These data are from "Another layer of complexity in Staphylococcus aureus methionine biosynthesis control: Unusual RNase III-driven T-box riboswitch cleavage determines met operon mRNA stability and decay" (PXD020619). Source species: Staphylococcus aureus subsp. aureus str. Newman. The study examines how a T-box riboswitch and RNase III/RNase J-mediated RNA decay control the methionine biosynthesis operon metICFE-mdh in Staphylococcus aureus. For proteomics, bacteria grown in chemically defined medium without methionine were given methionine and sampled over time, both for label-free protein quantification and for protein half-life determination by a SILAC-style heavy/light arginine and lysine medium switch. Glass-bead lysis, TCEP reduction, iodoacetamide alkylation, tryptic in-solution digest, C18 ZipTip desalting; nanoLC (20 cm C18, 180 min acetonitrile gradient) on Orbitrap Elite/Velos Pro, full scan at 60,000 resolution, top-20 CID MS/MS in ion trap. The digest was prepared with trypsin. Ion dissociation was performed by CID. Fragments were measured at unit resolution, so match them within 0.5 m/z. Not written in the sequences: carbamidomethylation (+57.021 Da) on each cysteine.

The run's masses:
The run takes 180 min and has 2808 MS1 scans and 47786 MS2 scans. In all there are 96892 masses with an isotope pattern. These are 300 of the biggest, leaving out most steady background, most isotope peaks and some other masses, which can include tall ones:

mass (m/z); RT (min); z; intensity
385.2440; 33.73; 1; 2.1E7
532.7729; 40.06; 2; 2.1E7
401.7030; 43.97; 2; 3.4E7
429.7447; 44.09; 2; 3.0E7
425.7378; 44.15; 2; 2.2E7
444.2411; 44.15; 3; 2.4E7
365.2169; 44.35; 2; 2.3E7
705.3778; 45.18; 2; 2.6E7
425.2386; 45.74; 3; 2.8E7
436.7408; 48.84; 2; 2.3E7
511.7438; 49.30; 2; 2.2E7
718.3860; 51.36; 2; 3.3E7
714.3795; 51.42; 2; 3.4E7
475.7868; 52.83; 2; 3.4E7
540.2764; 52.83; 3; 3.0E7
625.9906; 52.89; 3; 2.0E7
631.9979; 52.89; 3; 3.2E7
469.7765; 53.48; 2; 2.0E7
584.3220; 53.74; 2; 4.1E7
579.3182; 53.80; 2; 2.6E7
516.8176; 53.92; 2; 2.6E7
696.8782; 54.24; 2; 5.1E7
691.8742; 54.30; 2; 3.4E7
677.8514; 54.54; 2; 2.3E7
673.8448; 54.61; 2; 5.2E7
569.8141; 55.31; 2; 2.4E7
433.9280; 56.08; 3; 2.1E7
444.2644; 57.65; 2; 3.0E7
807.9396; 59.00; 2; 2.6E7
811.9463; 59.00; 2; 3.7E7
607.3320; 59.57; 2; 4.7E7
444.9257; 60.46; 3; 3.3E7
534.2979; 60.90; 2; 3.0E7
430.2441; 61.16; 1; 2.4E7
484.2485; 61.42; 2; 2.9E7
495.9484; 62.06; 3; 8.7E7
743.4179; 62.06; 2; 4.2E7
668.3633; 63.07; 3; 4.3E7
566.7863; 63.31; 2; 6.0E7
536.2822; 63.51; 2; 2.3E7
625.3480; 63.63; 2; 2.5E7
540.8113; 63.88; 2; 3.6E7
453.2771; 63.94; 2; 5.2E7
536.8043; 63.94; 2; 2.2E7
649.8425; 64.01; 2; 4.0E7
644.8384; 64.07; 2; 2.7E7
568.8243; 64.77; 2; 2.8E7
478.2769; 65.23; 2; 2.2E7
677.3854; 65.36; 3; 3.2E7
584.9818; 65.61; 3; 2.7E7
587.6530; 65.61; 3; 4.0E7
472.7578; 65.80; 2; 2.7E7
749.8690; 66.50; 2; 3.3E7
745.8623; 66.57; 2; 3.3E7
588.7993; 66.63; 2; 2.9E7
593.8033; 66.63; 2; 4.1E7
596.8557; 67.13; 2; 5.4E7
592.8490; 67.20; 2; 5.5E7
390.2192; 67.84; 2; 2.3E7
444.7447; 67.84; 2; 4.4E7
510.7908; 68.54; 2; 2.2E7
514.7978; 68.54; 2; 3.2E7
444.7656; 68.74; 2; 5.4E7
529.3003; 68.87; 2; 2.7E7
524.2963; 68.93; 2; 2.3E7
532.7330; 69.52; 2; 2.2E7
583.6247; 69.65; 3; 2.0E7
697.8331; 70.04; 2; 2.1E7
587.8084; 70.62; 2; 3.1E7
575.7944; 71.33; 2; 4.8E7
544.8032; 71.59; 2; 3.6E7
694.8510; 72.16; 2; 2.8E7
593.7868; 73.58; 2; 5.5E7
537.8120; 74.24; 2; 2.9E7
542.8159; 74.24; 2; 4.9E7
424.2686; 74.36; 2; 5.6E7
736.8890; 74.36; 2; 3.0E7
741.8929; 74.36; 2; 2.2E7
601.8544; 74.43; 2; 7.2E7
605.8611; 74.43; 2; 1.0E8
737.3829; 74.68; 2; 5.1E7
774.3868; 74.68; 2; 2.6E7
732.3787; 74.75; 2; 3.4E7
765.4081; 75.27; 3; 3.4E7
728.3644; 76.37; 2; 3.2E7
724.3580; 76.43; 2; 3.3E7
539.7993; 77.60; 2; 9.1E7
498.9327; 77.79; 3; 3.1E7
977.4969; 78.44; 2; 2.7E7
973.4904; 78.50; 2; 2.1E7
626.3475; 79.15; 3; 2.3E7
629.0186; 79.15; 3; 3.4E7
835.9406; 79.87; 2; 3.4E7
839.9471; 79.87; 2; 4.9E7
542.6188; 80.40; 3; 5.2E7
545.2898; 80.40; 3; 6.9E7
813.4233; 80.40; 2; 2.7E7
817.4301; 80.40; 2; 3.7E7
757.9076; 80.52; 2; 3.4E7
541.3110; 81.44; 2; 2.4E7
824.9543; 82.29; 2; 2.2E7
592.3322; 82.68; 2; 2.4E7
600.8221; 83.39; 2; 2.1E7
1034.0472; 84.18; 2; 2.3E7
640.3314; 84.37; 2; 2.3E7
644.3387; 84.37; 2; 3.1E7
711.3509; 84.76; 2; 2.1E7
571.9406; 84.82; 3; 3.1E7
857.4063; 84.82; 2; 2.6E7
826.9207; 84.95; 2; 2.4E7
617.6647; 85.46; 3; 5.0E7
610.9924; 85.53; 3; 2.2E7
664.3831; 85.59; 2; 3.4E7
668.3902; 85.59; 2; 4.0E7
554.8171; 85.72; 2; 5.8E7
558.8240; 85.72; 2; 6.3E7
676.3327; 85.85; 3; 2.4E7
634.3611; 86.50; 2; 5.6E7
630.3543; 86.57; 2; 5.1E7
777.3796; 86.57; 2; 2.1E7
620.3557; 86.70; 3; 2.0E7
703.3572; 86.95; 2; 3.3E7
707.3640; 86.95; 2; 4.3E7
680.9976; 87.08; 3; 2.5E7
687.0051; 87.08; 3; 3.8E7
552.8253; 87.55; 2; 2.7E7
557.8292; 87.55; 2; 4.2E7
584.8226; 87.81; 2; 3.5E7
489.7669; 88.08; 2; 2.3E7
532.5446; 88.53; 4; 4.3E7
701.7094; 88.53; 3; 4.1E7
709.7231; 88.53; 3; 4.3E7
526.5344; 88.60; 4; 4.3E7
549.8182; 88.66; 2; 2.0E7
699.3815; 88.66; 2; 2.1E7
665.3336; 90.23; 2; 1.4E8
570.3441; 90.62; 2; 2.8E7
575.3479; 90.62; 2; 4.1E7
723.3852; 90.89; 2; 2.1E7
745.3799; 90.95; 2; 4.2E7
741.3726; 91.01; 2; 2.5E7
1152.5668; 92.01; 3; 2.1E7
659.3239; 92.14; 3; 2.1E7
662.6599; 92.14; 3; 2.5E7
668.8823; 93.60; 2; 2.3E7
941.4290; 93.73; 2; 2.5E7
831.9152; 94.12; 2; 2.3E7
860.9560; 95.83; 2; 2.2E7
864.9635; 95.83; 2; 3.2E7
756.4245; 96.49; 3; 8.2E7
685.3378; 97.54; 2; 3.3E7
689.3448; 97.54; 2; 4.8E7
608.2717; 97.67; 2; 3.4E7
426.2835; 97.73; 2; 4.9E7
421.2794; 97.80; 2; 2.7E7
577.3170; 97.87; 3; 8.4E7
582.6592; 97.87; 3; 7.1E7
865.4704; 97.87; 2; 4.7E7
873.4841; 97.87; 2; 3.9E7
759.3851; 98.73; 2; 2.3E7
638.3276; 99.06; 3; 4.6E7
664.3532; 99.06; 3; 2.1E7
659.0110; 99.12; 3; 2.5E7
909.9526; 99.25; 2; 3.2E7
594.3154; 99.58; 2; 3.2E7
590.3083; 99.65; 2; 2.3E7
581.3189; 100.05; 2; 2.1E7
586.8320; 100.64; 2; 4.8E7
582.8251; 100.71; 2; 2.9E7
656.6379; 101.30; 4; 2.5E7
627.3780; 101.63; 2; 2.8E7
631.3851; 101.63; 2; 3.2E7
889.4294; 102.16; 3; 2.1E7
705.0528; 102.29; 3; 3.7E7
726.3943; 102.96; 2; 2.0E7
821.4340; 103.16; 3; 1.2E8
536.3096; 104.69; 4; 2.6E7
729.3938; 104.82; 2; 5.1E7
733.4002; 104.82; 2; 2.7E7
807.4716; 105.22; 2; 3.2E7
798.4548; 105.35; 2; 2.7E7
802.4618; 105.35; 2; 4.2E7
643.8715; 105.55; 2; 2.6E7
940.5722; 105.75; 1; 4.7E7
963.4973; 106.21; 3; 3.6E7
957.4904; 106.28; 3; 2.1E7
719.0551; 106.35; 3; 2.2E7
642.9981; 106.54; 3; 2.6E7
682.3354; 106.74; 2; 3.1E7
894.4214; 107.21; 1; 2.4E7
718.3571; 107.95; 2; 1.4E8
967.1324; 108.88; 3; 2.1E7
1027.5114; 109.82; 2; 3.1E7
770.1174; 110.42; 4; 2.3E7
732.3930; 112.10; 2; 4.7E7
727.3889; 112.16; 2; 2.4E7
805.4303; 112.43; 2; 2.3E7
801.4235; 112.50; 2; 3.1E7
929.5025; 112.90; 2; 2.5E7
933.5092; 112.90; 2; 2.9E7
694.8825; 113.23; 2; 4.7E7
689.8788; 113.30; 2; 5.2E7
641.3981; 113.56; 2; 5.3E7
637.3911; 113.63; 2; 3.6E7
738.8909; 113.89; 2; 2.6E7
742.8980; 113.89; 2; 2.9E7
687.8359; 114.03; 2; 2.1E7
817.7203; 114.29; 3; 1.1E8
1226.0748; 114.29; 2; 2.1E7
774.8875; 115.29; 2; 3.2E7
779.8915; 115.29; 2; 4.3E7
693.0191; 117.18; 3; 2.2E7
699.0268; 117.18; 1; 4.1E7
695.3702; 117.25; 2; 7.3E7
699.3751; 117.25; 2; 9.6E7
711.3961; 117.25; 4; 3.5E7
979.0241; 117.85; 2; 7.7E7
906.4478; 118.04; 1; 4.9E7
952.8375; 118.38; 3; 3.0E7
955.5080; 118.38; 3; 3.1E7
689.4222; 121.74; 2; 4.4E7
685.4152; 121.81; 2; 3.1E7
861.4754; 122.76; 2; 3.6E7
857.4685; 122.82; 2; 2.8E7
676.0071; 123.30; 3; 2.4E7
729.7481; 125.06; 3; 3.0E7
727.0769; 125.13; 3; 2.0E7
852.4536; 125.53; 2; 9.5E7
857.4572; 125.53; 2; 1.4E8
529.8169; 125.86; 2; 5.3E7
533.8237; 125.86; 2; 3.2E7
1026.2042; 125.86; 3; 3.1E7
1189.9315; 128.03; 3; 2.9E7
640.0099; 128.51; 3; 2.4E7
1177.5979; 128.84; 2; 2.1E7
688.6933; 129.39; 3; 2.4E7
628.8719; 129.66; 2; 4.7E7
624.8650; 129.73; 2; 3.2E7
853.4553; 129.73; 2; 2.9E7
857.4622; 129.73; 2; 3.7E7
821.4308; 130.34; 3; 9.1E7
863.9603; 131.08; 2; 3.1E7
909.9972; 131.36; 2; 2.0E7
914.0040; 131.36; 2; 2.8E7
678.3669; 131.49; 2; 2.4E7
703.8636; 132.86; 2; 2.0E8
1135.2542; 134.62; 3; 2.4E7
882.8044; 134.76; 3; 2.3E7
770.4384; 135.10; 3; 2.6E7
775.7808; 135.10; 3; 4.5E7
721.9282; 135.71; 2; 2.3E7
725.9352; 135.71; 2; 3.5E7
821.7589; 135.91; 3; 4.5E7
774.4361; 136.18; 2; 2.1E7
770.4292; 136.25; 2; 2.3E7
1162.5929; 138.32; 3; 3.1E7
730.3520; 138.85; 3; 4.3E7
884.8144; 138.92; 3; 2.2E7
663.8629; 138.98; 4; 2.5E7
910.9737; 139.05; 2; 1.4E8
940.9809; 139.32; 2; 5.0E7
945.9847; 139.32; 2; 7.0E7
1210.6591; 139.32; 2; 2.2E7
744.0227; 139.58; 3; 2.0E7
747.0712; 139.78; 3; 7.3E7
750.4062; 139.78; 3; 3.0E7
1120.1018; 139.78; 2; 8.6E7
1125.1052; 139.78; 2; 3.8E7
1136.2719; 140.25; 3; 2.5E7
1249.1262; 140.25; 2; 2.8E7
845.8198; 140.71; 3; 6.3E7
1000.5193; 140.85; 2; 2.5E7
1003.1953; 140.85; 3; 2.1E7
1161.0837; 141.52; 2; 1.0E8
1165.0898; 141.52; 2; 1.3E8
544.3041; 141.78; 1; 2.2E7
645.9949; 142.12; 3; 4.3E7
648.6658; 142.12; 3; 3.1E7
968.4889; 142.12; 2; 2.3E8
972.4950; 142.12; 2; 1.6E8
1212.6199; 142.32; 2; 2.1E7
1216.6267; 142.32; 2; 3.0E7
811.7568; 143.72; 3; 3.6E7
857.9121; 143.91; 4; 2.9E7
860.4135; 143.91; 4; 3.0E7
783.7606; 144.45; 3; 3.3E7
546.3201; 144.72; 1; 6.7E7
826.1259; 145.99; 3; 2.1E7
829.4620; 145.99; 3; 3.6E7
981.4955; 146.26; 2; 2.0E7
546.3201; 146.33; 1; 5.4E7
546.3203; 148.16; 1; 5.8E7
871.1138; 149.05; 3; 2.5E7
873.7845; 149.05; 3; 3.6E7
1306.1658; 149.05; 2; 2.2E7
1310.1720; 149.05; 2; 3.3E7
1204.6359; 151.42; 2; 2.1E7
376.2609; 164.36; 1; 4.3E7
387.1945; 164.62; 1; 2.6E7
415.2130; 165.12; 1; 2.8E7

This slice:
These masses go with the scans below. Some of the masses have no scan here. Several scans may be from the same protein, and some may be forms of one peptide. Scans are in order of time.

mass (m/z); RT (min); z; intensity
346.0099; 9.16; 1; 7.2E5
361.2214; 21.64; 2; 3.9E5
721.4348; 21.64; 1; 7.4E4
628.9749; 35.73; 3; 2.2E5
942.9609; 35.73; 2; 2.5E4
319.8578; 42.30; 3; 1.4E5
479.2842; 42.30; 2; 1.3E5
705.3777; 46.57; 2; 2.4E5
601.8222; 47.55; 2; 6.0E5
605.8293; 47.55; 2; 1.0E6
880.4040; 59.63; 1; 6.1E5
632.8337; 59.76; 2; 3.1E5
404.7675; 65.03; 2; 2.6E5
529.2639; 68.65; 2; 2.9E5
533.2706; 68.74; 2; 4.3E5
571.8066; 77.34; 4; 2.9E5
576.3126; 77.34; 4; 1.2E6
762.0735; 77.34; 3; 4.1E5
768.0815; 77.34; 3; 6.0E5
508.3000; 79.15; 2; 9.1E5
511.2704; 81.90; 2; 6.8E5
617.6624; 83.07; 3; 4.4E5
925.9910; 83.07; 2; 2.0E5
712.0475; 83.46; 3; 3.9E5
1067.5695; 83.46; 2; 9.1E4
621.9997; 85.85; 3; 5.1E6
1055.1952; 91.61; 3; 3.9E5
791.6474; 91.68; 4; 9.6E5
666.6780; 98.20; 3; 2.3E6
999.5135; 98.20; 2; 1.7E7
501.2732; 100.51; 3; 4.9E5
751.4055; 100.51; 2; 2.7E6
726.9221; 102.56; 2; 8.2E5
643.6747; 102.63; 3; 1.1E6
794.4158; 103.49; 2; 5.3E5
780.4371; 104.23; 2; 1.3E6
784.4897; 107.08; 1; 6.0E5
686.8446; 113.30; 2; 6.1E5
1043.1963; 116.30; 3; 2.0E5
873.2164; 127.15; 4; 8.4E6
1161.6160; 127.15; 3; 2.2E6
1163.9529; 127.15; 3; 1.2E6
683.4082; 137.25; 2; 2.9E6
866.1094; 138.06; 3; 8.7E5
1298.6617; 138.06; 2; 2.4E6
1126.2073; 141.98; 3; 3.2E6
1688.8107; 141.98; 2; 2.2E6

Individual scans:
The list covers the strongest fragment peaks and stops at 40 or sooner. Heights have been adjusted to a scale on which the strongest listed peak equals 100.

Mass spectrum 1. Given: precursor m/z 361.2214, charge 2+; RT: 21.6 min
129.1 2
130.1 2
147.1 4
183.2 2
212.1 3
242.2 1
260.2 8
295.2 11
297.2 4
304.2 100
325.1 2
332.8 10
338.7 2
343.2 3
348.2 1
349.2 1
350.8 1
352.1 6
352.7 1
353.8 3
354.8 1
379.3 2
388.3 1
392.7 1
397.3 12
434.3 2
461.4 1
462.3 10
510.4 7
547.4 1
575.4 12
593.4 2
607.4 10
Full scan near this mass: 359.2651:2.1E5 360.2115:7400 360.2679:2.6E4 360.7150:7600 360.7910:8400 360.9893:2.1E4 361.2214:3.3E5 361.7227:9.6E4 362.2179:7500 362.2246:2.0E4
Hits:
1. GGPIHLK 99%
Fragment annotation: 129.1: y1-H2O, 147.1: y1, 212.1: b3, 260.2: y2, 297.2: a4, 304.2: y5++, 325.1: b4, 332.8: y6++, 397.3: y3, 434.3: a5, 462.3: b5, 510.4: y4, 575.4: b6, 607.4: y5

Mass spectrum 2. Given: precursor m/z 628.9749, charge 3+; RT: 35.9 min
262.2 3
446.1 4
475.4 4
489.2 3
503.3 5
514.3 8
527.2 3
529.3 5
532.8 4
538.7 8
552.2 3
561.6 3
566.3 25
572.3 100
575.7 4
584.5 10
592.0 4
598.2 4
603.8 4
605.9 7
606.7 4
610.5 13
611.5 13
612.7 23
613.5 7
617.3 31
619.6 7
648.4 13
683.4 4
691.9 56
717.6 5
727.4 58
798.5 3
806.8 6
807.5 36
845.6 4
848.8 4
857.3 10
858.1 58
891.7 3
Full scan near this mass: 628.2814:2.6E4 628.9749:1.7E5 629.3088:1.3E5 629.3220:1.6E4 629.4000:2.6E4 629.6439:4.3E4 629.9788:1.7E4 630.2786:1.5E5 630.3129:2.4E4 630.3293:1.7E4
Hits:
1. GITCASAGNHAQGVAYTAK(+8.01) 99%
Fragment annotation: 503.3: b5, 527.2: y10++, 538.7: y16+++, 566.3: y17-H2O+++, 572.3: y17+++ or b6-H2O, 584.5: y11++, 612.7: y12++, 648.4: y13++, 691.9: y14++, 727.4: y15++, 807.5: y16++, 845.6: y8, 858.1: y17++

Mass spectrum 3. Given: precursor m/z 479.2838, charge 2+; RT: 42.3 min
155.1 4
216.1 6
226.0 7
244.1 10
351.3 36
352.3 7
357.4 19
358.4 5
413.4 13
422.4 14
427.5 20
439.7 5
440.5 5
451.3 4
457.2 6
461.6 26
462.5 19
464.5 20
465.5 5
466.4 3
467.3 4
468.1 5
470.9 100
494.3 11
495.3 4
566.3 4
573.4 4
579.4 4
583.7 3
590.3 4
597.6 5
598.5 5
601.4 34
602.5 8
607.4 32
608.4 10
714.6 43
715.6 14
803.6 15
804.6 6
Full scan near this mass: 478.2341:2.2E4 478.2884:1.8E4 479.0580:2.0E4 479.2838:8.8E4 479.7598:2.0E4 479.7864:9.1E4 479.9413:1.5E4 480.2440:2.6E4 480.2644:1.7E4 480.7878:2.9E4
Hits:
1. NELHIPVK(+8.01) 99%
Fragment annotation: 155.1: y1, 216.1: a2, 244.1: b2, 351.3: y3, 352.3: y3 13C, 357.4: b3, 358.4: b3 13C, 413.4: y7-H2O++, 422.4: y7++, 464.5: y4, 465.5: y4 13C, 494.3: b4, 495.3: b4 13C, 579.4: a5, 590.3: b5-NH3, 601.4: y5, 602.5: y5 13C, 607.4: b5, 608.4: b5 13C, 714.6: y6, 715.6: y6 13C, 803.6: b7, 804.6: b7 13C

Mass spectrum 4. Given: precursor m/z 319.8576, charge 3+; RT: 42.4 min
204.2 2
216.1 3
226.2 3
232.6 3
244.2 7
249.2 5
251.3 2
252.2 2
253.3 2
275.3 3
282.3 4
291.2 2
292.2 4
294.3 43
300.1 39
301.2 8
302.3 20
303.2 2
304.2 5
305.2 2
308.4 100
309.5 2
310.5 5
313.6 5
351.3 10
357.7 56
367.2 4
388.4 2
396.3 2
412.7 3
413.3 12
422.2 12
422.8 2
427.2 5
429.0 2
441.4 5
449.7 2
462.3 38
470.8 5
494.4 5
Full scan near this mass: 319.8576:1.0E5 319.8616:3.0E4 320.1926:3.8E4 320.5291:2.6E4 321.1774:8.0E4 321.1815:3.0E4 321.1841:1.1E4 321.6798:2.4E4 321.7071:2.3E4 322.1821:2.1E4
Same neutral mass as scan 3, in a different charge state and at about the same time. The peaks in common include that scan's b2, b4, y3 and y7++.
Hits:
1. NELHIPVK(+8.01) 95%
Fragment annotation: 216.1: a2, 244.2: b2, 351.3: y3, 357.7: y6++, 413.3: y7-H2O++, 422.2: y7++, 494.4: b4

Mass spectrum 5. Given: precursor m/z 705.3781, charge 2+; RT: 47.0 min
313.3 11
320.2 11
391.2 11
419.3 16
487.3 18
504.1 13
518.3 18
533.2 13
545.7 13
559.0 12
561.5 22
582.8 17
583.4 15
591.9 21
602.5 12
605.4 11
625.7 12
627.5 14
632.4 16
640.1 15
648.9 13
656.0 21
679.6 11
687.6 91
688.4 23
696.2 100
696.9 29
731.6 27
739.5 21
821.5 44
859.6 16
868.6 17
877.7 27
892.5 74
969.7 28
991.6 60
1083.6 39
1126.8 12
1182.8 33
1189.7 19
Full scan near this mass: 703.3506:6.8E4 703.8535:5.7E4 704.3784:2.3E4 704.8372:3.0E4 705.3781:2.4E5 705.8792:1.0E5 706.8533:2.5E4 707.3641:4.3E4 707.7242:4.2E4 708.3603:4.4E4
Hits:
1. VGYVVASEHAIEK(+8.01) 99%
Fragment annotation: 320.2: b3, 391.2: a4, 419.3: b4, 518.3: b5, 605.4: y5, 627.5: y11++, 656.0: y12++, 696.2: parent-H2O++, 821.5: y7, 892.5: y8, 991.6: y9, 1126.8: b11

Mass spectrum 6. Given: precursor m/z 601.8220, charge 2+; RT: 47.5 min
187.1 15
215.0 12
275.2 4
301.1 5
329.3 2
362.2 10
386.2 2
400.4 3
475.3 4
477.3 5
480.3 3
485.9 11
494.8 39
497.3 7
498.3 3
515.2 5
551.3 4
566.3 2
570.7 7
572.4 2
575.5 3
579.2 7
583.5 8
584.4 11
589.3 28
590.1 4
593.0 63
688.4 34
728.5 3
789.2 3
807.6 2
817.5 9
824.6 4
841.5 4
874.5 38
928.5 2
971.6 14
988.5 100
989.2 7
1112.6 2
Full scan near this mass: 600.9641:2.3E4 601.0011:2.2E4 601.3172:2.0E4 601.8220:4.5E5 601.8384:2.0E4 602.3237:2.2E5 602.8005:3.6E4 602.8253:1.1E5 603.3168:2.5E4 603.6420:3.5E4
Hits:
1. TLNGEVNISGAK 99%
Fragment annotation: 187.1: a2, 215.0: b2, 275.2: y3, 301.1: a3, 329.3: b3, 362.2: y4, 386.2: b4, 475.3: y5, 485.9: y10-H2O++, 494.8: y10++, 497.3: b5-H2O, 515.2: b5, 551.3: y11++, 572.4: y6-NH3, 589.3: y6, 593.0: parent-H2O++, 688.4: y7, 817.5: y8, 824.6: b8-NH3, 841.5: b8, 874.5: y9, 928.5: b9, 971.6: y10-NH3, 988.5: y10

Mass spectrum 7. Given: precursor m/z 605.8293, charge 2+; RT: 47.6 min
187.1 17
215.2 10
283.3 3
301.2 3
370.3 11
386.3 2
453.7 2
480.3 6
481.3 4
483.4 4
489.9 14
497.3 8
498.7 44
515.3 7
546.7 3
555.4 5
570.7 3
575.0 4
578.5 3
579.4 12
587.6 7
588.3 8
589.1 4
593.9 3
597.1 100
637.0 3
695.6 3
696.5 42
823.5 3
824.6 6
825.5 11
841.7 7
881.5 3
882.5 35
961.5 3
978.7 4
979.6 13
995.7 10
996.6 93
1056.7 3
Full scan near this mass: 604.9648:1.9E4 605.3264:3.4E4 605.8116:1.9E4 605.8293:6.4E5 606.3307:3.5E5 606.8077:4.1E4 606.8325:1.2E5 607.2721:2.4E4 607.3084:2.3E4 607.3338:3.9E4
Compared with scan 6, the neutral mass is about 8.01 Da heavier. The peaks in common include scan 6's b2, b4 and b5. Moved by the same mass: scan 6's y3 to 283.3, y4 to 370.3, y5 to 483.4, y7 to 696.5, y8 to 825.5.
Hits:
1. TLNGEVNISGAK(+8.01) 99%
Fragment annotation: 187.1: a2, 215.2: b2, 283.3: y3, 301.2: a3, 370.3: y4, 386.3: b4, 483.4: y5, 489.9: y10-H2O++, 497.3: b5-H2O, 498.7: y10++, 515.3: b5, 555.4: y11++, 579.4: y6-H2O, 597.1: parent-H2O++, 696.5: y7, 823.5: b8-H2O, 824.6: b8-NH3, 825.5: y8, 882.5: y9, 978.7: y10-H2O, 979.6: y10-NH3, 996.6: y10

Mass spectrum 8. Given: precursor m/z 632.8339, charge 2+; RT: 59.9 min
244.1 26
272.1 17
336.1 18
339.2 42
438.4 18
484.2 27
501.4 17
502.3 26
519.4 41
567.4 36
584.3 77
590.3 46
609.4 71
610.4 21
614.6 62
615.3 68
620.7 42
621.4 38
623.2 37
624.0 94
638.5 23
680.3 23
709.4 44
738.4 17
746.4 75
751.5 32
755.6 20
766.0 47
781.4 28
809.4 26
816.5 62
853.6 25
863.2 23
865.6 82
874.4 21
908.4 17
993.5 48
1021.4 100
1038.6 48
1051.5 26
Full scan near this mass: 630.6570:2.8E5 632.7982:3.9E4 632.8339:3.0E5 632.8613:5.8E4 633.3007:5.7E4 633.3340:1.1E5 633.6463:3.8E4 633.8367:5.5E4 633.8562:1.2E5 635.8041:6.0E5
Hits:
1. ENGVNLAEVSPK(+8.01) 99%
Fragment annotation: 244.1: b2, 339.2: y3, 438.4: y4, 502.3: y10-H2O++, 567.4: y5, 609.4: b6-H2O, 610.4: b6-H2O 13C, 624.0: parent-H2O++, 638.5: y6, 680.3: b7-H2O, 751.5: y7, 809.4: b8-H2O, 865.6: y8, 908.4: b9-H2O, 1021.4: y10

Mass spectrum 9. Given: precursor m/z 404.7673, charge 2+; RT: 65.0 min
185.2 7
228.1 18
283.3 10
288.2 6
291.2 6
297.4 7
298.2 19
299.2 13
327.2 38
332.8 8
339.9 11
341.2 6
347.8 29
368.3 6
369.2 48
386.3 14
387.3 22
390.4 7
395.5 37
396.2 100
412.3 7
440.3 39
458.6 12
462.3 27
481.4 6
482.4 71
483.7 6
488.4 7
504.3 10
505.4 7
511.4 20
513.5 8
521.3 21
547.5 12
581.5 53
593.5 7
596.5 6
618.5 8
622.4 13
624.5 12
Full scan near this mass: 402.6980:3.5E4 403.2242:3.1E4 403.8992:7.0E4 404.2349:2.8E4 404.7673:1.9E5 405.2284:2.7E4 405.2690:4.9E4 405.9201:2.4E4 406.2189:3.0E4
Hits:
1. GGIVLAIR(+10.01) 99%
Fragment annotation: 185.2: y1, 228.1: b3, 291.2: y5++, 298.2: y2, 327.2: b4, 347.8: y6++, 369.2: y3, 396.2: parent-H2O++, 412.3: a5, 440.3: b5, 482.4: y4, 511.4: b6, 581.5: y5, 596.5: a7, 624.5: b7

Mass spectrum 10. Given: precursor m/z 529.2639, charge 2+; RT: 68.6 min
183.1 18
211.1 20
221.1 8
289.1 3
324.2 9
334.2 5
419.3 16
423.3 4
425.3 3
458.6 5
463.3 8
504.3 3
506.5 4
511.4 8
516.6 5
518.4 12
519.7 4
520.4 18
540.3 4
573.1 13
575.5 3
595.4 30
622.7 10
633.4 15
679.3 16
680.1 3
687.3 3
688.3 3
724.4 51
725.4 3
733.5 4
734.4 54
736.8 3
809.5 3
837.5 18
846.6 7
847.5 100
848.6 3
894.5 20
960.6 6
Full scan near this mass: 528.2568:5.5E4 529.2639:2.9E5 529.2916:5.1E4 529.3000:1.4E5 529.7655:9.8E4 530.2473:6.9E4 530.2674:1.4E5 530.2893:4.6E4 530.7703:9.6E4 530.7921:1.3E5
Hits:
1. YGIEGDLYK 99%
Fragment annotation: 221.1: b2, 334.2: b3, 419.3: y7++, 423.3: y3, 463.3: b4, 595.4: y5, 724.4: y6, 725.4: y6 13C, 837.5: y7, 894.5: y8

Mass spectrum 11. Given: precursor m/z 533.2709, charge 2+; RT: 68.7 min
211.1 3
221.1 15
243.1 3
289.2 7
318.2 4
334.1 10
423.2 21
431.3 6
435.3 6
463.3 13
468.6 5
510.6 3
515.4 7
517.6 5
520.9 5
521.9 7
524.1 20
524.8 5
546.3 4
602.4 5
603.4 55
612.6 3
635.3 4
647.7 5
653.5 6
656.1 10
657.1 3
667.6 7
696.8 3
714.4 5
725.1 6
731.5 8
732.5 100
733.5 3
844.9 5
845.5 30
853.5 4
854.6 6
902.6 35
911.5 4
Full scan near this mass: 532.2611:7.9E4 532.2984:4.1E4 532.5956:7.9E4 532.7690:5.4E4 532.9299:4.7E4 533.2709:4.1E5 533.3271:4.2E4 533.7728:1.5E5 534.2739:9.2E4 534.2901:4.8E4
Compared with scan 10, the neutral mass is about 8.01 Da heavier. Recurring here: that scan's b2, b3 and b4. Shifted by that mass, divided by the ion's charge: scan 10's y3 to 431.3, y5 to 603.4, y6 to 732.5, y7 to 845.5, y7++ to 423.2.
Hits:
1. YGIEGDLYK(+8.01) 99%
Fragment annotation: 221.1: b2, 318.2: y2, 334.1: b3, 423.2: y7++, 431.3: y3, 435.3: a4, 463.3: b4, 524.1: parent-H2O++, 603.4: y5, 635.3: b6, 714.4: y6-H2O, 732.5: y6, 733.5: y6 13C, 845.5: y7, 902.6: y8, 911.5: b8

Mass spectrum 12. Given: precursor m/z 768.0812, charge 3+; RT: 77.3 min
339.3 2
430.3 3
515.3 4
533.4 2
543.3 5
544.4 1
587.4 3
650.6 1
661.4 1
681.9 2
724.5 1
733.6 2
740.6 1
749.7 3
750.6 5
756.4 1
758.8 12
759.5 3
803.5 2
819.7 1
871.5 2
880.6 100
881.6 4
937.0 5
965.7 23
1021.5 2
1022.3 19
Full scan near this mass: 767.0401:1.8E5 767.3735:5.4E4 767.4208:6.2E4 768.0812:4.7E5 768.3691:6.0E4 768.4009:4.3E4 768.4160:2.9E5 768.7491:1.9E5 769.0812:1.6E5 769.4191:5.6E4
Hits:
1. CVIGLPGGCPLGPR(+10.01)PIDQHIK(+8.01) 90%
Fragment annotation: 430.3: b4, 533.4: y4, 543.3: b5, 544.4: b5 13C, 587.4: y16+++, 681.9: y19+++, 803.5: y14++, 871.5: y16-H2O++, 880.6: y16++, 937.0: y17++, 965.7: y18++, 1022.3: y19++

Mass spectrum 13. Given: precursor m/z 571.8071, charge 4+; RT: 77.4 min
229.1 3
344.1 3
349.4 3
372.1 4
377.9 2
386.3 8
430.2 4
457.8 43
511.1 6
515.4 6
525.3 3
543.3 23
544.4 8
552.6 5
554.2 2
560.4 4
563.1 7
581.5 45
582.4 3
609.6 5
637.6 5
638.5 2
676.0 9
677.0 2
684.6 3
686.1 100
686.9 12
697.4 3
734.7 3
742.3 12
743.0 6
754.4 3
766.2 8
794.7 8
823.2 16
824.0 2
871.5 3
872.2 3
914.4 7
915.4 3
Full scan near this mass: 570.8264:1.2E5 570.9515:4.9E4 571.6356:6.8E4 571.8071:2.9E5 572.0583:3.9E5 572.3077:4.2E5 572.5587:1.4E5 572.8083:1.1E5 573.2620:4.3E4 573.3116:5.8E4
Compared with scan 12, this peptide measures about 18.02 Da lighter. Shared peaks include that scan's b4 and b5. Moved by the same mass, divided by the ion's charge: that scan's y14++ to 794.7.
Hits:
1. CVIGLPGGCPLGPRPIDQHIK 99%
Fragment annotation: 430.2: b4, 457.8: y12+++ or b9++, 543.3: b5, 544.4: b5 13C, 637.6: y11++, 676.0: y19+++ or b19+++, 686.1: y12++, 697.4: b7, 754.4: b8, 794.7: y14++, 823.2: y15++ or b16++, 914.4: b9, 915.4: b9 13C

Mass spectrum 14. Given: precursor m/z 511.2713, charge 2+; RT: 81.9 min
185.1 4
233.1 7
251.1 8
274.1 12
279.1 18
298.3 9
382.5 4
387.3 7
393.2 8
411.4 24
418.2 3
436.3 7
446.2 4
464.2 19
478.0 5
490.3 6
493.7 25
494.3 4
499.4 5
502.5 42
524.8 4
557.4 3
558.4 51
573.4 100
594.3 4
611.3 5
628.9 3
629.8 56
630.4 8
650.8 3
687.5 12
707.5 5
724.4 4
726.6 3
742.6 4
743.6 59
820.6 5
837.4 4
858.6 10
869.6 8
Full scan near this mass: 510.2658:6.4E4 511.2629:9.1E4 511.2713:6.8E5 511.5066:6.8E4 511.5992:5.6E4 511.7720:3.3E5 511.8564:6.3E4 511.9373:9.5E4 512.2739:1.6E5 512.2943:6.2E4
Hits:
1. YDNAFLLR(+10.01) 99%
Fragment annotation: 185.1: y1, 251.1: a2, 279.1: b2, 298.3: y2, 393.2: b3, 411.4: y3, 436.3: a4, 446.2: b4-H2O, 464.2: b4, 502.5: parent-H2O++, 558.4: y4, 594.3: b5-NH3, 611.3: b5, 724.4: b6, 726.6: y6-NH3, 743.6: y6, 820.6: b7-NH3, 837.4: b7, 858.6: y7

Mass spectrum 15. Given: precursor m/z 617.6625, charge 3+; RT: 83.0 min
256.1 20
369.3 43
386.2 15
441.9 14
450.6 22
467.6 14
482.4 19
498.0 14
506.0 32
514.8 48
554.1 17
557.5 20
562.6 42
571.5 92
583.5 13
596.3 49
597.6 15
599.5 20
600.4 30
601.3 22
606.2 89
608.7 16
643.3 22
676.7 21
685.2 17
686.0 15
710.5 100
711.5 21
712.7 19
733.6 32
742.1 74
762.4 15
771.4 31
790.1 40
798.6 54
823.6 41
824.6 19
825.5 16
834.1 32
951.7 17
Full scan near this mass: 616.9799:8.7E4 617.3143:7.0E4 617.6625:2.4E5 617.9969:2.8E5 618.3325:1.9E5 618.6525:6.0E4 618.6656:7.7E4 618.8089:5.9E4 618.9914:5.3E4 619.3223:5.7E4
Hits:
1. SR(+10.01)QNFQEQLNNLIAR(+10.01) 99%
Fragment annotation: 256.1: y2, 369.3: y3, 386.2: b6++, 441.9: b7-H2O++, 450.6: b7++, 482.4: y4, 514.8: b8++, 571.5: b9++, 596.3: y5, 643.3: b5, 685.2: b11++, 710.5: y6, 711.5: y6 13C, 742.1: b12++, 771.4: b6, 798.6: b13++, 823.6: y7, 824.6: y7 13C, 834.1: b14++

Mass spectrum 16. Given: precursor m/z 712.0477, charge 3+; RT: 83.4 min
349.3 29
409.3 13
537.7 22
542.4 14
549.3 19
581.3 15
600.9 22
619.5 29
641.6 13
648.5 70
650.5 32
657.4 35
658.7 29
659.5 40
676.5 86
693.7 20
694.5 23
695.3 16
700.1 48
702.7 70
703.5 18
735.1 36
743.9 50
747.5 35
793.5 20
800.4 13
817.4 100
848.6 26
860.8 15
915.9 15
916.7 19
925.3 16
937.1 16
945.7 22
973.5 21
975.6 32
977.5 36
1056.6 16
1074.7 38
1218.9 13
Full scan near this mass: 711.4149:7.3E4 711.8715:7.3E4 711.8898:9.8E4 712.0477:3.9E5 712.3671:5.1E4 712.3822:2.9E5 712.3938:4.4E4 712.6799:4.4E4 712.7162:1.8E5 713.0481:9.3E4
Hits:
1. K(+8.01)LISVVPSIDTGVCDQQTR(+10.01) 99%
Fragment annotation: 409.3: y6++, 537.7: y9++, 542.4: y4, 581.3: b11++, 600.9: b12-H2O++, 648.5: b6, 650.5: b13-H2O++, 657.4: y5, 659.5: b13++, 743.9: y13++, 793.5: y14++, 800.4: y6-NH3, 817.4: y6, 925.3: b17++, 945.7: b9, 973.5: y8, 975.6: b18++, 1056.6: y9-H2O, 1074.7: y9, 1218.9: b12

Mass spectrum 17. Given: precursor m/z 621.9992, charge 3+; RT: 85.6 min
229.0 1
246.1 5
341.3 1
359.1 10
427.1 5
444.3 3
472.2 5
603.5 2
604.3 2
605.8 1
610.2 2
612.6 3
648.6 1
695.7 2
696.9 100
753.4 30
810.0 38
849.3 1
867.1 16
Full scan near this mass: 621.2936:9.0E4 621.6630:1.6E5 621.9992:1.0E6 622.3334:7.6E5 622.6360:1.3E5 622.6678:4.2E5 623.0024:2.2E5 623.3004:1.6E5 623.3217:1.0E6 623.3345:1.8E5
Hits:
1. MNLIPTVIETTNR(+10.01)GER(+10.01) 90%
Fragment annotation: 246.1: b2, 359.1: b3, 444.3: a4, 472.2: b4, 696.9: y12++, 753.4: y13++, 810.0: y14++, 867.1: y15++

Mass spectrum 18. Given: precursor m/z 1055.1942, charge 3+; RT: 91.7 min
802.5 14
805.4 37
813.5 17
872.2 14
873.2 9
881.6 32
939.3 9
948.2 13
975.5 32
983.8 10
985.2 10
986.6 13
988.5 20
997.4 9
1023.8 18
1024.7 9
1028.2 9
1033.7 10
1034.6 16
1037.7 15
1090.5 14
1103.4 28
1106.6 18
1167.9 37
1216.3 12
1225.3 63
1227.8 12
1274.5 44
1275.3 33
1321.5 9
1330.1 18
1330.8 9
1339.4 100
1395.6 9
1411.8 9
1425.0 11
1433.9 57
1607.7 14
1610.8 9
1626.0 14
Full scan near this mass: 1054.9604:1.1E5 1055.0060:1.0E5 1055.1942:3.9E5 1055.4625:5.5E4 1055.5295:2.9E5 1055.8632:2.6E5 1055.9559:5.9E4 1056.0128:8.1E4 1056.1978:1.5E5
Hits:
1. MGANIEVDEGTATIK(+8.01)PSTLHGAEVYASDLR(+10.01) 90%
Fragment annotation: 802.5: a8, 813.5: y15++ or b8-NH3, 881.6: y16++, 1033.7: y9, 1037.7: b20++, 1090.5: y10, 1103.4: y21++, 1167.9: y22++, 1225.3: y23++, 1227.8: y11, 1274.5: y24++, 1339.4: y25++, 1433.9: b28++, 1626.0: y15

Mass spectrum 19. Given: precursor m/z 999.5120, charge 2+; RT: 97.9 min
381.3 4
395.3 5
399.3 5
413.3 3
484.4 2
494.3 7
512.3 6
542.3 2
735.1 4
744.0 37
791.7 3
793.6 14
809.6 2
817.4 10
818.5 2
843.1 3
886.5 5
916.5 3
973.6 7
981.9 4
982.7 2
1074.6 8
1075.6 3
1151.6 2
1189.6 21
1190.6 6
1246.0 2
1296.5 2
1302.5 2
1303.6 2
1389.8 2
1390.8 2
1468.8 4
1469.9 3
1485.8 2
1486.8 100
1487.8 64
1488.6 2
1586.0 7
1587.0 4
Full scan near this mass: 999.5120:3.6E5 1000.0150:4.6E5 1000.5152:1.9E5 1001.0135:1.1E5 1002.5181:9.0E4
Relative to scan 16, this peptide measures about 136.11 Da lighter. The peaks in common include that scan's y4, y6, y8, y9, y13++ and y14++. Shifted by that mass: scan 16's b6 to 512.3 (b5 here), b9 to 809.6 (b8 here).
Hits:
1. LISVVPSIDTGVCDQQTR(+10.01) 99%
Fragment annotation: 395.3: b4-H2O, 413.3: b4, 484.4: a5, 494.3: b5-H2O, 512.3: b5, 542.3: y4, 735.1: y13-H2O++, 744.0: y13++, 791.7: b8-H2O, 793.6: y14++, 809.6: b8, 817.4: y6, 818.5: y6 13C, 843.1: y15++, 886.5: y16++, 916.5: y7, 973.6: y8, 1074.6: y9, 1075.6: y9 13C, 1189.6: y10, 1190.6: y10 13C, 1302.5: y11, 1468.8: y13-H2O, 1469.9: y13-H2O 13C, 1486.8: y13, 1487.8: y13 13C, 1586.0: y14, 1587.0: y14 13C

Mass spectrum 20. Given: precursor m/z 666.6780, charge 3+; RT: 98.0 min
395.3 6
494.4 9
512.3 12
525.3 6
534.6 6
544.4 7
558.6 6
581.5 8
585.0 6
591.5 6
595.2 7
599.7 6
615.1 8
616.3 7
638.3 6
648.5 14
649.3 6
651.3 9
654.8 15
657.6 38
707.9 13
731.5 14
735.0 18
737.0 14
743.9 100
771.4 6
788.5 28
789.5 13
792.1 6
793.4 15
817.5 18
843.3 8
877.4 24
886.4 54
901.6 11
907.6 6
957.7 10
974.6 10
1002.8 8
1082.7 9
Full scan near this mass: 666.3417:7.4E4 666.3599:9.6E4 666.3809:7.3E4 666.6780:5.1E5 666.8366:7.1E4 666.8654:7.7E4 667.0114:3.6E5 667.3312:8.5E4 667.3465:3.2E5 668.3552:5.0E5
The same neutral mass as scan 19, at another charge and at about the same time. Recurring here: scan 19's b5, y6, y13++, y15++ and y16++.
Hits:
1. LISVVPSIDTGVCDQQTR(+10.01) 99%
Fragment annotation: 395.3: b4-H2O, 494.4: b5-H2O, 512.3: b5, 581.5: a6, 595.2: y10++, 657.6: y5, 735.0: y13-H2O++, 743.9: y13++, 793.4: y14++ or b15++, 817.5: y6, 843.3: y15++, 886.4: y16++, 907.6: b17++, 1082.7: b11

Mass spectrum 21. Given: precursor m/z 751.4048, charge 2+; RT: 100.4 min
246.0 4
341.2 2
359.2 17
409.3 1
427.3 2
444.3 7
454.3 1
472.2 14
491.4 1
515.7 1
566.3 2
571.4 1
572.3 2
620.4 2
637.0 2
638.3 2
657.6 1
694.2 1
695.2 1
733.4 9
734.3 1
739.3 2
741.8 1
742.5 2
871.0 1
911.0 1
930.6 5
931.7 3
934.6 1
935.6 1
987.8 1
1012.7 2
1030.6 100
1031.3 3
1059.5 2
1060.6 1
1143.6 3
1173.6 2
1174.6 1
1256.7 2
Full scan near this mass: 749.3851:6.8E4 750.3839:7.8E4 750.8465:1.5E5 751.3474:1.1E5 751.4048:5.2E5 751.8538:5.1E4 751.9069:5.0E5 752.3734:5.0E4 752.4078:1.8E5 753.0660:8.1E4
Relative to scan 17, this peptide measures about 362.18 Da lighter. Shared peaks include that scan's b2, b3 and b4.
Hits:
1. MNLIPTVIETTNR 99%
Fragment annotation: 246.0: b2, 359.2: b3, 444.3: a4, 472.2: b4, 620.4: y5, 733.4: y6, 734.3: y6 13C, 1012.7: y9-H2O, 1030.6: y9, 1143.6: y10

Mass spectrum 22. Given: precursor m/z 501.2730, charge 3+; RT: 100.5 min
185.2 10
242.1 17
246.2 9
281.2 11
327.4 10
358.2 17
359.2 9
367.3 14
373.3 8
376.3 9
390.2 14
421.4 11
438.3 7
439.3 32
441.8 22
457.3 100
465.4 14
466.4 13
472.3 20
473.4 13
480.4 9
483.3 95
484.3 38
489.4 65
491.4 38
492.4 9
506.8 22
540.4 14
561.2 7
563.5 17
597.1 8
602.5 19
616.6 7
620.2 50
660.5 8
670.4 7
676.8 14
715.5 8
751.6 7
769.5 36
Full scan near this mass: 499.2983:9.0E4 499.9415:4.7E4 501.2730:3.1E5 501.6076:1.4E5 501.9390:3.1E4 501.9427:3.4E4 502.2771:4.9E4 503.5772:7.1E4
Hits:
1. MNLIPTVIETTNR 99%
Fragment annotation: 246.2: b2 or y4++, 358.2: y6-H2O++, 367.3: y6++, 373.3: y3-NH3, 376.3: b7-H2O++, 390.2: y3, 441.8: b8++, 472.3: b4, 491.4: y4, 492.4: y4 13C, 506.8: b9++ or y9-H2O++, 563.5: y10-H2O++, 620.2: y5, 670.4: b6, 715.5: y6-H2O, 751.6: b7-H2O, 769.5: b7

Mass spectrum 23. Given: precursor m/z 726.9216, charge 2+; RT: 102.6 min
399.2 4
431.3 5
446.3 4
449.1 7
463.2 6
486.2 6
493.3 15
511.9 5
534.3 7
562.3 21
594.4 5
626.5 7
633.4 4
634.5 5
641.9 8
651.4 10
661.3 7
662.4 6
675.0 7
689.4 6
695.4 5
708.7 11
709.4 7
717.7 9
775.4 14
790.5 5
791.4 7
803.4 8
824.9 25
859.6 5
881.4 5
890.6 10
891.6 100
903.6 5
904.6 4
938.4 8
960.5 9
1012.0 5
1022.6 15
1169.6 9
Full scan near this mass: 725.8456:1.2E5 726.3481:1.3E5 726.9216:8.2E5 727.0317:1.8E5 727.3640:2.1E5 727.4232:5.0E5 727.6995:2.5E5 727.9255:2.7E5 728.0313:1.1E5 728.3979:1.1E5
Hits:
1. AVIFMPVTTPLQK(+8.01) 99%
Fragment annotation: 431.3: b4, 446.3: y8++, 493.3: y4, 511.9: y9++, 534.3: a5, 562.3: b5, 594.4: y5, 641.9: y11++, 695.4: y6, 717.7: parent-H2O++, 891.6: y8, 960.5: b9, 1022.6: y9, 1169.6: y10

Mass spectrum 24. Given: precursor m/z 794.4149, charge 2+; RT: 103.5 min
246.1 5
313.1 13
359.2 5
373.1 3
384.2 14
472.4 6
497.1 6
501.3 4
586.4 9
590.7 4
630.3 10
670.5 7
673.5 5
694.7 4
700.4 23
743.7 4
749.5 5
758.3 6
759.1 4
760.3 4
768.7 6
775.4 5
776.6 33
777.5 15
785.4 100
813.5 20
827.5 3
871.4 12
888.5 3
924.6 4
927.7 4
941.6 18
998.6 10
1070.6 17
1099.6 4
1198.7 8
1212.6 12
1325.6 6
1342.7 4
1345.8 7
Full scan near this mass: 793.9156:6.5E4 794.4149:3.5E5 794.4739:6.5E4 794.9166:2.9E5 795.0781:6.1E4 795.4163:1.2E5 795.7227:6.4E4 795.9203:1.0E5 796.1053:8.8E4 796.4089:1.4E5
Hits:
1. QNFQEQLNNLIAR 99%
Fragment annotation: 246.1: y2, 359.2: y3, 373.1: b3-NH3, 472.4: y4, 501.3: b4-NH3, 586.4: y5, 630.3: b5-NH3, 673.5: y11++, 700.4: y6, 758.3: b6-NH3, 775.4: b6, 785.4: parent-H2O++, 813.5: y7, 871.4: b7-NH3, 888.5: b7, 924.6: y8-NH3, 941.6: y8, 1070.6: y9, 1099.6: b9-NH3, 1198.7: y10, 1212.6: b10-NH3, 1325.6: b11-NH3, 1342.7: b11, 1345.8: y11

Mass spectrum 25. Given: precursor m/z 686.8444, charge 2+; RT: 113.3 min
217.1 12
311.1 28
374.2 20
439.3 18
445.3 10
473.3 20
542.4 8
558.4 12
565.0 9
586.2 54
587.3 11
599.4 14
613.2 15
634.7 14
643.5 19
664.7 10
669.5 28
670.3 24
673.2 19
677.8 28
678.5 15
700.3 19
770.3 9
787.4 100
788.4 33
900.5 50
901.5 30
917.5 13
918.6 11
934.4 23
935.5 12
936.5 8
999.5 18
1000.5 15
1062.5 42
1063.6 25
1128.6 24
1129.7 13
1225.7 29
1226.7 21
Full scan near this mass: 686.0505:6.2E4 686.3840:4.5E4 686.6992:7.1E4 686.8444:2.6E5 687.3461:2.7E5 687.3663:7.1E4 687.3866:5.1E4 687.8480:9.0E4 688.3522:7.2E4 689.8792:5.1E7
Hits:
1. MLEVLSNFKYE 99%
Fragment annotation: 217.1: a2, 311.1: y2, 374.2: b3, 439.3: y3, 445.3: a4, 473.3: b4, 565.0: y9++, 586.2: y4, 587.3: y4 13C, 677.8: parent-H2O++, 700.3: y5, 770.3: b7-NH3 or y6-NH3, 787.4: y6, 788.4: y6 13C, 900.5: y7, 901.5: y7 13C, 917.5: b8-NH3, 934.4: b8, 935.5: b8 13C, 999.5: y8, 1062.5: b9, 1063.6: b9 13C, 1128.6: y9, 1129.7: y9 13C, 1225.7: b10, 1226.7: b10 13C

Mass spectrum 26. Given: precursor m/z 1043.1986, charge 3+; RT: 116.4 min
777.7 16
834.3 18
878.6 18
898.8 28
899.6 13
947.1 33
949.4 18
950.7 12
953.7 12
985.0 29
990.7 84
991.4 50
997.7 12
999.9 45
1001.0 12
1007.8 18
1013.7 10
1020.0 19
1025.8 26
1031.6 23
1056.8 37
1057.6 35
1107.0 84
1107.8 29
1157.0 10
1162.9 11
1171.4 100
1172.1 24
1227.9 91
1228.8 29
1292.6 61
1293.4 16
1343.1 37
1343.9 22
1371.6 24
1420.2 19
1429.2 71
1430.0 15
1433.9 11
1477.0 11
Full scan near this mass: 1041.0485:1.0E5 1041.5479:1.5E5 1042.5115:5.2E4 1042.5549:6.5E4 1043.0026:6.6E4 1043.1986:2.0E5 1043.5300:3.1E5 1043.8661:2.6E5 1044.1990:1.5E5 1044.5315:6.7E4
Hits:
1. ASLNGTELEVDTTEIQN(+0.98)AALPNNKVESLR 55%
2. ASLNGTELEVDTTEIQ(+0.98)NAALPNNKVESLR 20%
3. ASLNGTELEVDTTEIQNAALPNN(+0.98)KVESLR 5%
4. ASLNGTELEVDTTEIQNAALPN(+0.98)NKVESLR 5%
Localization is not certain.
Fragment annotation (first sequence): 834.3: y15++, 949.4: y17++, 990.7: y27+++, 999.9: y18++, 1107.0: y20++, 1171.4: y21++, 1227.9: y22++, 1292.6: y23++, 1343.1: y24++, 1371.6: y25++, 1429.2: y26++

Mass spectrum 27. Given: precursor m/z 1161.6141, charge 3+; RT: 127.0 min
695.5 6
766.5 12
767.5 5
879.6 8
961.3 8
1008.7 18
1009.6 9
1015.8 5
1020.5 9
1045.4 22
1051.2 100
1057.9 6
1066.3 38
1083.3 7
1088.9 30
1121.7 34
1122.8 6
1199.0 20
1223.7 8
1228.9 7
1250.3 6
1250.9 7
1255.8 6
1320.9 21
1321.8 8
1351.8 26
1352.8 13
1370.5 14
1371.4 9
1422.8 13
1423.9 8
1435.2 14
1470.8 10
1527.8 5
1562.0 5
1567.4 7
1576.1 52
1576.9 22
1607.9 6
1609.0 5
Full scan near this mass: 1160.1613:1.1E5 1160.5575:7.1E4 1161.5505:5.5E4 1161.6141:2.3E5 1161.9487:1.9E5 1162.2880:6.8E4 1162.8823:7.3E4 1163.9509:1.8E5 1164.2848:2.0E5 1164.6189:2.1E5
Hits:
1. FALPNAEVMIHQ(+0.98)PLGGAQGQATEIEIAANHILK 30%
2. FALPNAEVMIHQPLGGAQGQATEIEIAANHILK picked at isotope +1 30%
3. FALPNAEVMIHQPLGGAQ(+0.98)GQATEIEIAANHILK 10%
4. FALPNAEVMIHQPLGGAQGQ(+0.98)ATEIEIAANHILK 10%
Fragment annotation (first sequence): 695.5: y6, 766.5: y7, 767.5: y7 13C, 879.6: y8, 961.3: y19++, 1008.7: y9, 1009.6: y9 13C, 1051.2: y30+++, 1066.3: y21++, 1088.9: y31+++, 1121.7: y10, 1122.8: y10 13C, 1199.0: y23++, 1223.7: b11, 1250.9: y11, 1255.8: y24++, 1351.8: y12, 1422.8: y13, 1423.9: y13 13C, 1435.2: y27++, 1470.8: y28++, 1527.8: y29++, 1567.4: y30-H2O++, 1576.1: y30++, 1607.9: y15, 1609.0: y15 13C

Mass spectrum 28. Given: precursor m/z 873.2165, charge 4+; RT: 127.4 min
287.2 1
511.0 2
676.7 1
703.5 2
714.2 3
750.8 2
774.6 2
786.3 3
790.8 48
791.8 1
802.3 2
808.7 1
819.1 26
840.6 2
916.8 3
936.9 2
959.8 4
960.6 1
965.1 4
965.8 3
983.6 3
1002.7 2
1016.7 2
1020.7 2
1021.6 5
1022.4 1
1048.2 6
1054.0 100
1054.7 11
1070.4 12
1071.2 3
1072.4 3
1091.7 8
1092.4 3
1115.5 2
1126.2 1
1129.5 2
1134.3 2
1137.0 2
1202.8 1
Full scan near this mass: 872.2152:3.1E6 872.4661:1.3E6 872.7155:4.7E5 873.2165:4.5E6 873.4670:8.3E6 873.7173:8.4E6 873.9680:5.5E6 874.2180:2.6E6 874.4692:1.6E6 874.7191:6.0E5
Hits:
1. FALPNAEVMIHQPLGGAQGQATEIEIAANHILK(+8.01) 99%
Fragment annotation: 703.5: y6, 774.6: y7, 802.3: y23+++, 916.8: y26+++, 959.8: y27+++, 965.1: y19++, 1054.0: y30+++, 1070.4: y21++

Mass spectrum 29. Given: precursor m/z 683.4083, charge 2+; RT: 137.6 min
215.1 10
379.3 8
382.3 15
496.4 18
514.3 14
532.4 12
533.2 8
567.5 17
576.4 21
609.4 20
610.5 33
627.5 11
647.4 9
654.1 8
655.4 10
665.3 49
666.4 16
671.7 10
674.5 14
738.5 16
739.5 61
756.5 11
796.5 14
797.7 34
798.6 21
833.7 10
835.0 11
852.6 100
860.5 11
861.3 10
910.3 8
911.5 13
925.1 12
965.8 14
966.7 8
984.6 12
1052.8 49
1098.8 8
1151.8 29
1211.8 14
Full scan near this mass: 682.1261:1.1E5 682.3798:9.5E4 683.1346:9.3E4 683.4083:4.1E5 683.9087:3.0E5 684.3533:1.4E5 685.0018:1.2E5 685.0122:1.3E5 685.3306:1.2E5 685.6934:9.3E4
Hits:
1. TLVSLLEDLNIK(+8.01) 99%
Fragment annotation: 215.1: b2, 382.3: y3, 496.4: b5-H2O, 514.3: b5, 576.4: y10++, 609.4: b6-H2O, 610.5: y5, 627.5: b6, 674.5: parent-H2O++, 738.5: b7-H2O, 739.5: y6, 756.5: b7, 852.6: y7, 965.8: y8, 984.6: b9, 1052.8: y9, 1098.8: b10, 1151.8: y10, 1211.8: b11

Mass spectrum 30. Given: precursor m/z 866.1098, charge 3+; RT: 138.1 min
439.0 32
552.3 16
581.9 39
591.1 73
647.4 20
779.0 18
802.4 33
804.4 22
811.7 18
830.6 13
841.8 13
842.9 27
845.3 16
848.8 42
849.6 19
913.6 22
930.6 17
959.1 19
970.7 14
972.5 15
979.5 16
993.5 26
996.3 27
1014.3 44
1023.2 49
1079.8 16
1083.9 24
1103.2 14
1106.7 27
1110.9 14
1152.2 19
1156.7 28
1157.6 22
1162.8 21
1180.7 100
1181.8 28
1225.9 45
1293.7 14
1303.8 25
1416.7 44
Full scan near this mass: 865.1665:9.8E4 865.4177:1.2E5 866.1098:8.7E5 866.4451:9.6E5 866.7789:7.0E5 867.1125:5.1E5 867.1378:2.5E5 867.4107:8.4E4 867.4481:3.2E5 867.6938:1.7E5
Hits:
1. FYQLPQSEYFLPSQTNFIFVK 90%
Fragment annotation: 552.3: b4, 591.1: y10++, 647.4: y11++, 802.4: y13++, 972.5: b16++, 993.5: b8, 1014.3: y17-H2O++, 1023.2: y17++, 1079.8: y18++, 1083.9: y9, 1156.7: b9, 1157.6: b9 13C, 1180.7: y10, 1181.8: y10 13C, 1225.9: b20++, 1293.7: y11, 1303.8: b10, 1416.7: b11

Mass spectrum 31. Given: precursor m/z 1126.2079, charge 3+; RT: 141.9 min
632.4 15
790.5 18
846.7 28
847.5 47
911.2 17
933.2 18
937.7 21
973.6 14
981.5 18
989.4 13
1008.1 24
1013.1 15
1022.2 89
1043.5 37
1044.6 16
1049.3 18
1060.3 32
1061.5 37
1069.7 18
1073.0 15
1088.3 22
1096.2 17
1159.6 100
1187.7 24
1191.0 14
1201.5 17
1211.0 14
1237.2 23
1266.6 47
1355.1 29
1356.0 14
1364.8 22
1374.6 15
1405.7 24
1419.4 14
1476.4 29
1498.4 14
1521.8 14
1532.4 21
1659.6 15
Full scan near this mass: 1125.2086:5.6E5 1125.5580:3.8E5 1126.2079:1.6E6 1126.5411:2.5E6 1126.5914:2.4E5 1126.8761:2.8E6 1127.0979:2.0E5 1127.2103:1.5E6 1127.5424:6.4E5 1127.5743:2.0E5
Hits:
1. GQQINEGDFAPDFTVLDNDLNQVTLADYAGK(+8.01) 60%
Fragment annotation: 632.4: y6, 846.7: y8, 981.5: b18++, 989.4: b9, 1043.5: b10-NH3, 1044.6: b10-NH3 13C, 1060.3: b10, 1187.7: y11, 1266.6: b23++, 1532.4: y28++

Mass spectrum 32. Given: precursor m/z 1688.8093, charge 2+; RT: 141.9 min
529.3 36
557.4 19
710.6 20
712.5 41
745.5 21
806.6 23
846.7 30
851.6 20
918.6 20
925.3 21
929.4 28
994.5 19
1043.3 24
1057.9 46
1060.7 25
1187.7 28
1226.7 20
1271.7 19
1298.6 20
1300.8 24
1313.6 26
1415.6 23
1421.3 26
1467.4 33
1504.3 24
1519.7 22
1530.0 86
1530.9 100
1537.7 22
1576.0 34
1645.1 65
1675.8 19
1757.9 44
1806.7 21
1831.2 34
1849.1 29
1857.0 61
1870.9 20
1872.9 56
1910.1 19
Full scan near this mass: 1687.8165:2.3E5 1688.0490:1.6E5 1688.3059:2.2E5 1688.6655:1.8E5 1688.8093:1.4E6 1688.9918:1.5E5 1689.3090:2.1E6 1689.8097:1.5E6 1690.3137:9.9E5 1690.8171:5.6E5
Hits:
1. GQQINEGDFAPDFTVLDNDLNQVTLADYAGK(+8.01) 90%
Fragment annotation: 710.6: b7-NH3, 745.5: y7, 846.7: y8, 929.4: y17++, 1060.7: b10, 1187.7: y11, 1300.8: y12, 1415.6: y13, 1530.0: y14, 1530.9: y14 13C, 1645.1: y15, 1757.9: y16, 1857.0: y17

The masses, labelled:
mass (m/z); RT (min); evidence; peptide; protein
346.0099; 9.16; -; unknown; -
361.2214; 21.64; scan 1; GGPIHLK; tpx
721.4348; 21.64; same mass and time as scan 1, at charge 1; GGPIHLK; tpx
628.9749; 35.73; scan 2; GITCASAGNHAQGVAYTAK(+8.01); ilvA
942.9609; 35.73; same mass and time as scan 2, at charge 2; GITCASAGNHAQGVAYTAK(+8.01); ilvA
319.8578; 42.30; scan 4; NELHIPVK(+8.01); ftsY
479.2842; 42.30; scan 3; NELHIPVK(+8.01); ftsY
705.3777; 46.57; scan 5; VGYVVASEHAIEK(+8.01); hisC
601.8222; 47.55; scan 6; TLNGEVNISGAK; murA2
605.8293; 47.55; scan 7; TLNGEVNISGAK(+8.01); murA2
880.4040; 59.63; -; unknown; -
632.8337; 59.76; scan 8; ENGVNLAEVSPK(+8.01); odhB
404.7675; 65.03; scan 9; GGIVLAIR(+10.01); ftsY
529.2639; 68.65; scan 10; YGIEGDLYK; hisC
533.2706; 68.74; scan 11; YGIEGDLYK(+8.01); hisC
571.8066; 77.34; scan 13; CVIGLPGGCPLGPRPIDQHIK; murA2
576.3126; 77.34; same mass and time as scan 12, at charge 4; CVIGLPGGCPLGPR(+10.01)PIDQHIK(+8.01); murA2
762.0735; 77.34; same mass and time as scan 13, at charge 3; CVIGLPGGCPLGPRPIDQHIK; murA2
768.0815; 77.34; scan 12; CVIGLPGGCPLGPR(+10.01)PIDQHIK(+8.01); murA2
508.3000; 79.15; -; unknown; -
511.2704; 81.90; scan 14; YDNAFLLR(+10.01); hisC
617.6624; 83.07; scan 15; SR(+10.01)QNFQEQLNNLIAR(+10.01); ftsY
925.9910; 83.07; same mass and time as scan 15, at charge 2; SR(+10.01)QNFQEQLNNLIAR(+10.01); ftsY
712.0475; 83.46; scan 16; K(+8.01)LISVVPSIDTGVCDQQTR(+10.01); tpx
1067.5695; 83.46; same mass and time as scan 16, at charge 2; K(+8.01)LISVVPSIDTGVCDQQTR(+10.01); tpx
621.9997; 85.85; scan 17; MNLIPTVIETTNR(+10.01)GER(+10.01); clpP
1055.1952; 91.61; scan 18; MGANIEVDEGTATIK(+8.01)PSTLHGAEVYASDLR(+10.01); murA2
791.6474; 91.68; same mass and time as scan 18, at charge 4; MGANIEVDEGTATIK(+8.01)PSTLHGAEVYASDLR(+10.01); murA2
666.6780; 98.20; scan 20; LISVVPSIDTGVCDQQTR(+10.01); tpx
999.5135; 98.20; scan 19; LISVVPSIDTGVCDQQTR(+10.01); tpx
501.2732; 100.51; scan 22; MNLIPTVIETTNR; clpP
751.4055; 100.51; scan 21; MNLIPTVIETTNR; clpP
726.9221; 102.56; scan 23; AVIFMPVTTPLQK(+8.01); ilvA
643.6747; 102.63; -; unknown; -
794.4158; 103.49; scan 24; QNFQEQLNNLIAR; ftsY
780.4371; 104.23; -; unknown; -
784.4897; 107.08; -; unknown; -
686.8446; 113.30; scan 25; MLEVLSNFKYE; hisC
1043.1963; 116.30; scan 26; ASLNGTELEVDTTEIQN(+0.98)AALPNNKVESLR (site uncertain); murA2
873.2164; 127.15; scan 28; FALPNAEVMIHQPLGGAQGQATEIEIAANHILK(+8.01); clpP
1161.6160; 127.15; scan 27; FALPNAEVMIHQ(+0.98)PLGGAQGQATEIEIAANHILK (modification uncertain); clpP
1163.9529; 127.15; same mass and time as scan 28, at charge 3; FALPNAEVMIHQPLGGAQGQATEIEIAANHILK(+8.01); clpP
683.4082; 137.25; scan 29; TLVSLLEDLNIK(+8.01); murA2
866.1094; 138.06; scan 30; FYQLPQSEYFLPSQTNFIFVK; hisC
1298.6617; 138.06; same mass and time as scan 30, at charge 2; FYQLPQSEYFLPSQTNFIFVK; hisC
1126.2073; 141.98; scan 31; GQQINEGDFAPDFTVLDNDLNQVTLADYAGK(+8.01) (uncertain); tpx, if the peptide is right
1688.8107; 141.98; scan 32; GQQINEGDFAPDFTVLDNDLNQVTLADYAGK(+8.01); tpx

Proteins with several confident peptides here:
- Scans 1, 16, 19, 20 and 32: 4 peptides of Thiol peroxidase (tpx, P66954). These scans cover residues 8-45 and 47-65 of its 164 residues. Scan 31 may belong here too.
- Scans 2 and 23: 2 peptides of L-threonine dehydratase biosynthetic IlvA (ilvA, Q99SJ1). These scans cover residues 75-93 and 99-111 of its 422 residues.
- Scans 3, 4, 9, 15 and 24: 4 peptides of Signal recognition particle receptor FtsY (ftsY, A0A0H3KG31). These scans cover residues 95-109 and 347-362 of its 416 residues.
- Scans 5, 10, 11, 14, 25 and 30: 5 peptides of Histidinol-phosphate aminotransferase (hisC, A6QF32). These scans cover residues 24-32, 210-217, 230-242, 284-304 and 342-352 of its 352 residues.
- Scans 6, 7, 12, 13, 18, 26 and 29: 5 peptides of UDP-N-acetylglucosamine 1-carboxyvinyltransferase 2 (murA2, P65456). These scans cover residues 13-24, 54-94, 110-130 and 343-372 of its 419 residues.
- Scans 17, 21, 22, 27 and 28: 3 peptides of ATP-dependent Clp protease proteolytic subunit (clpP, A6QF76). These scans cover residues 1-16 and 113-145 of its 195 residues.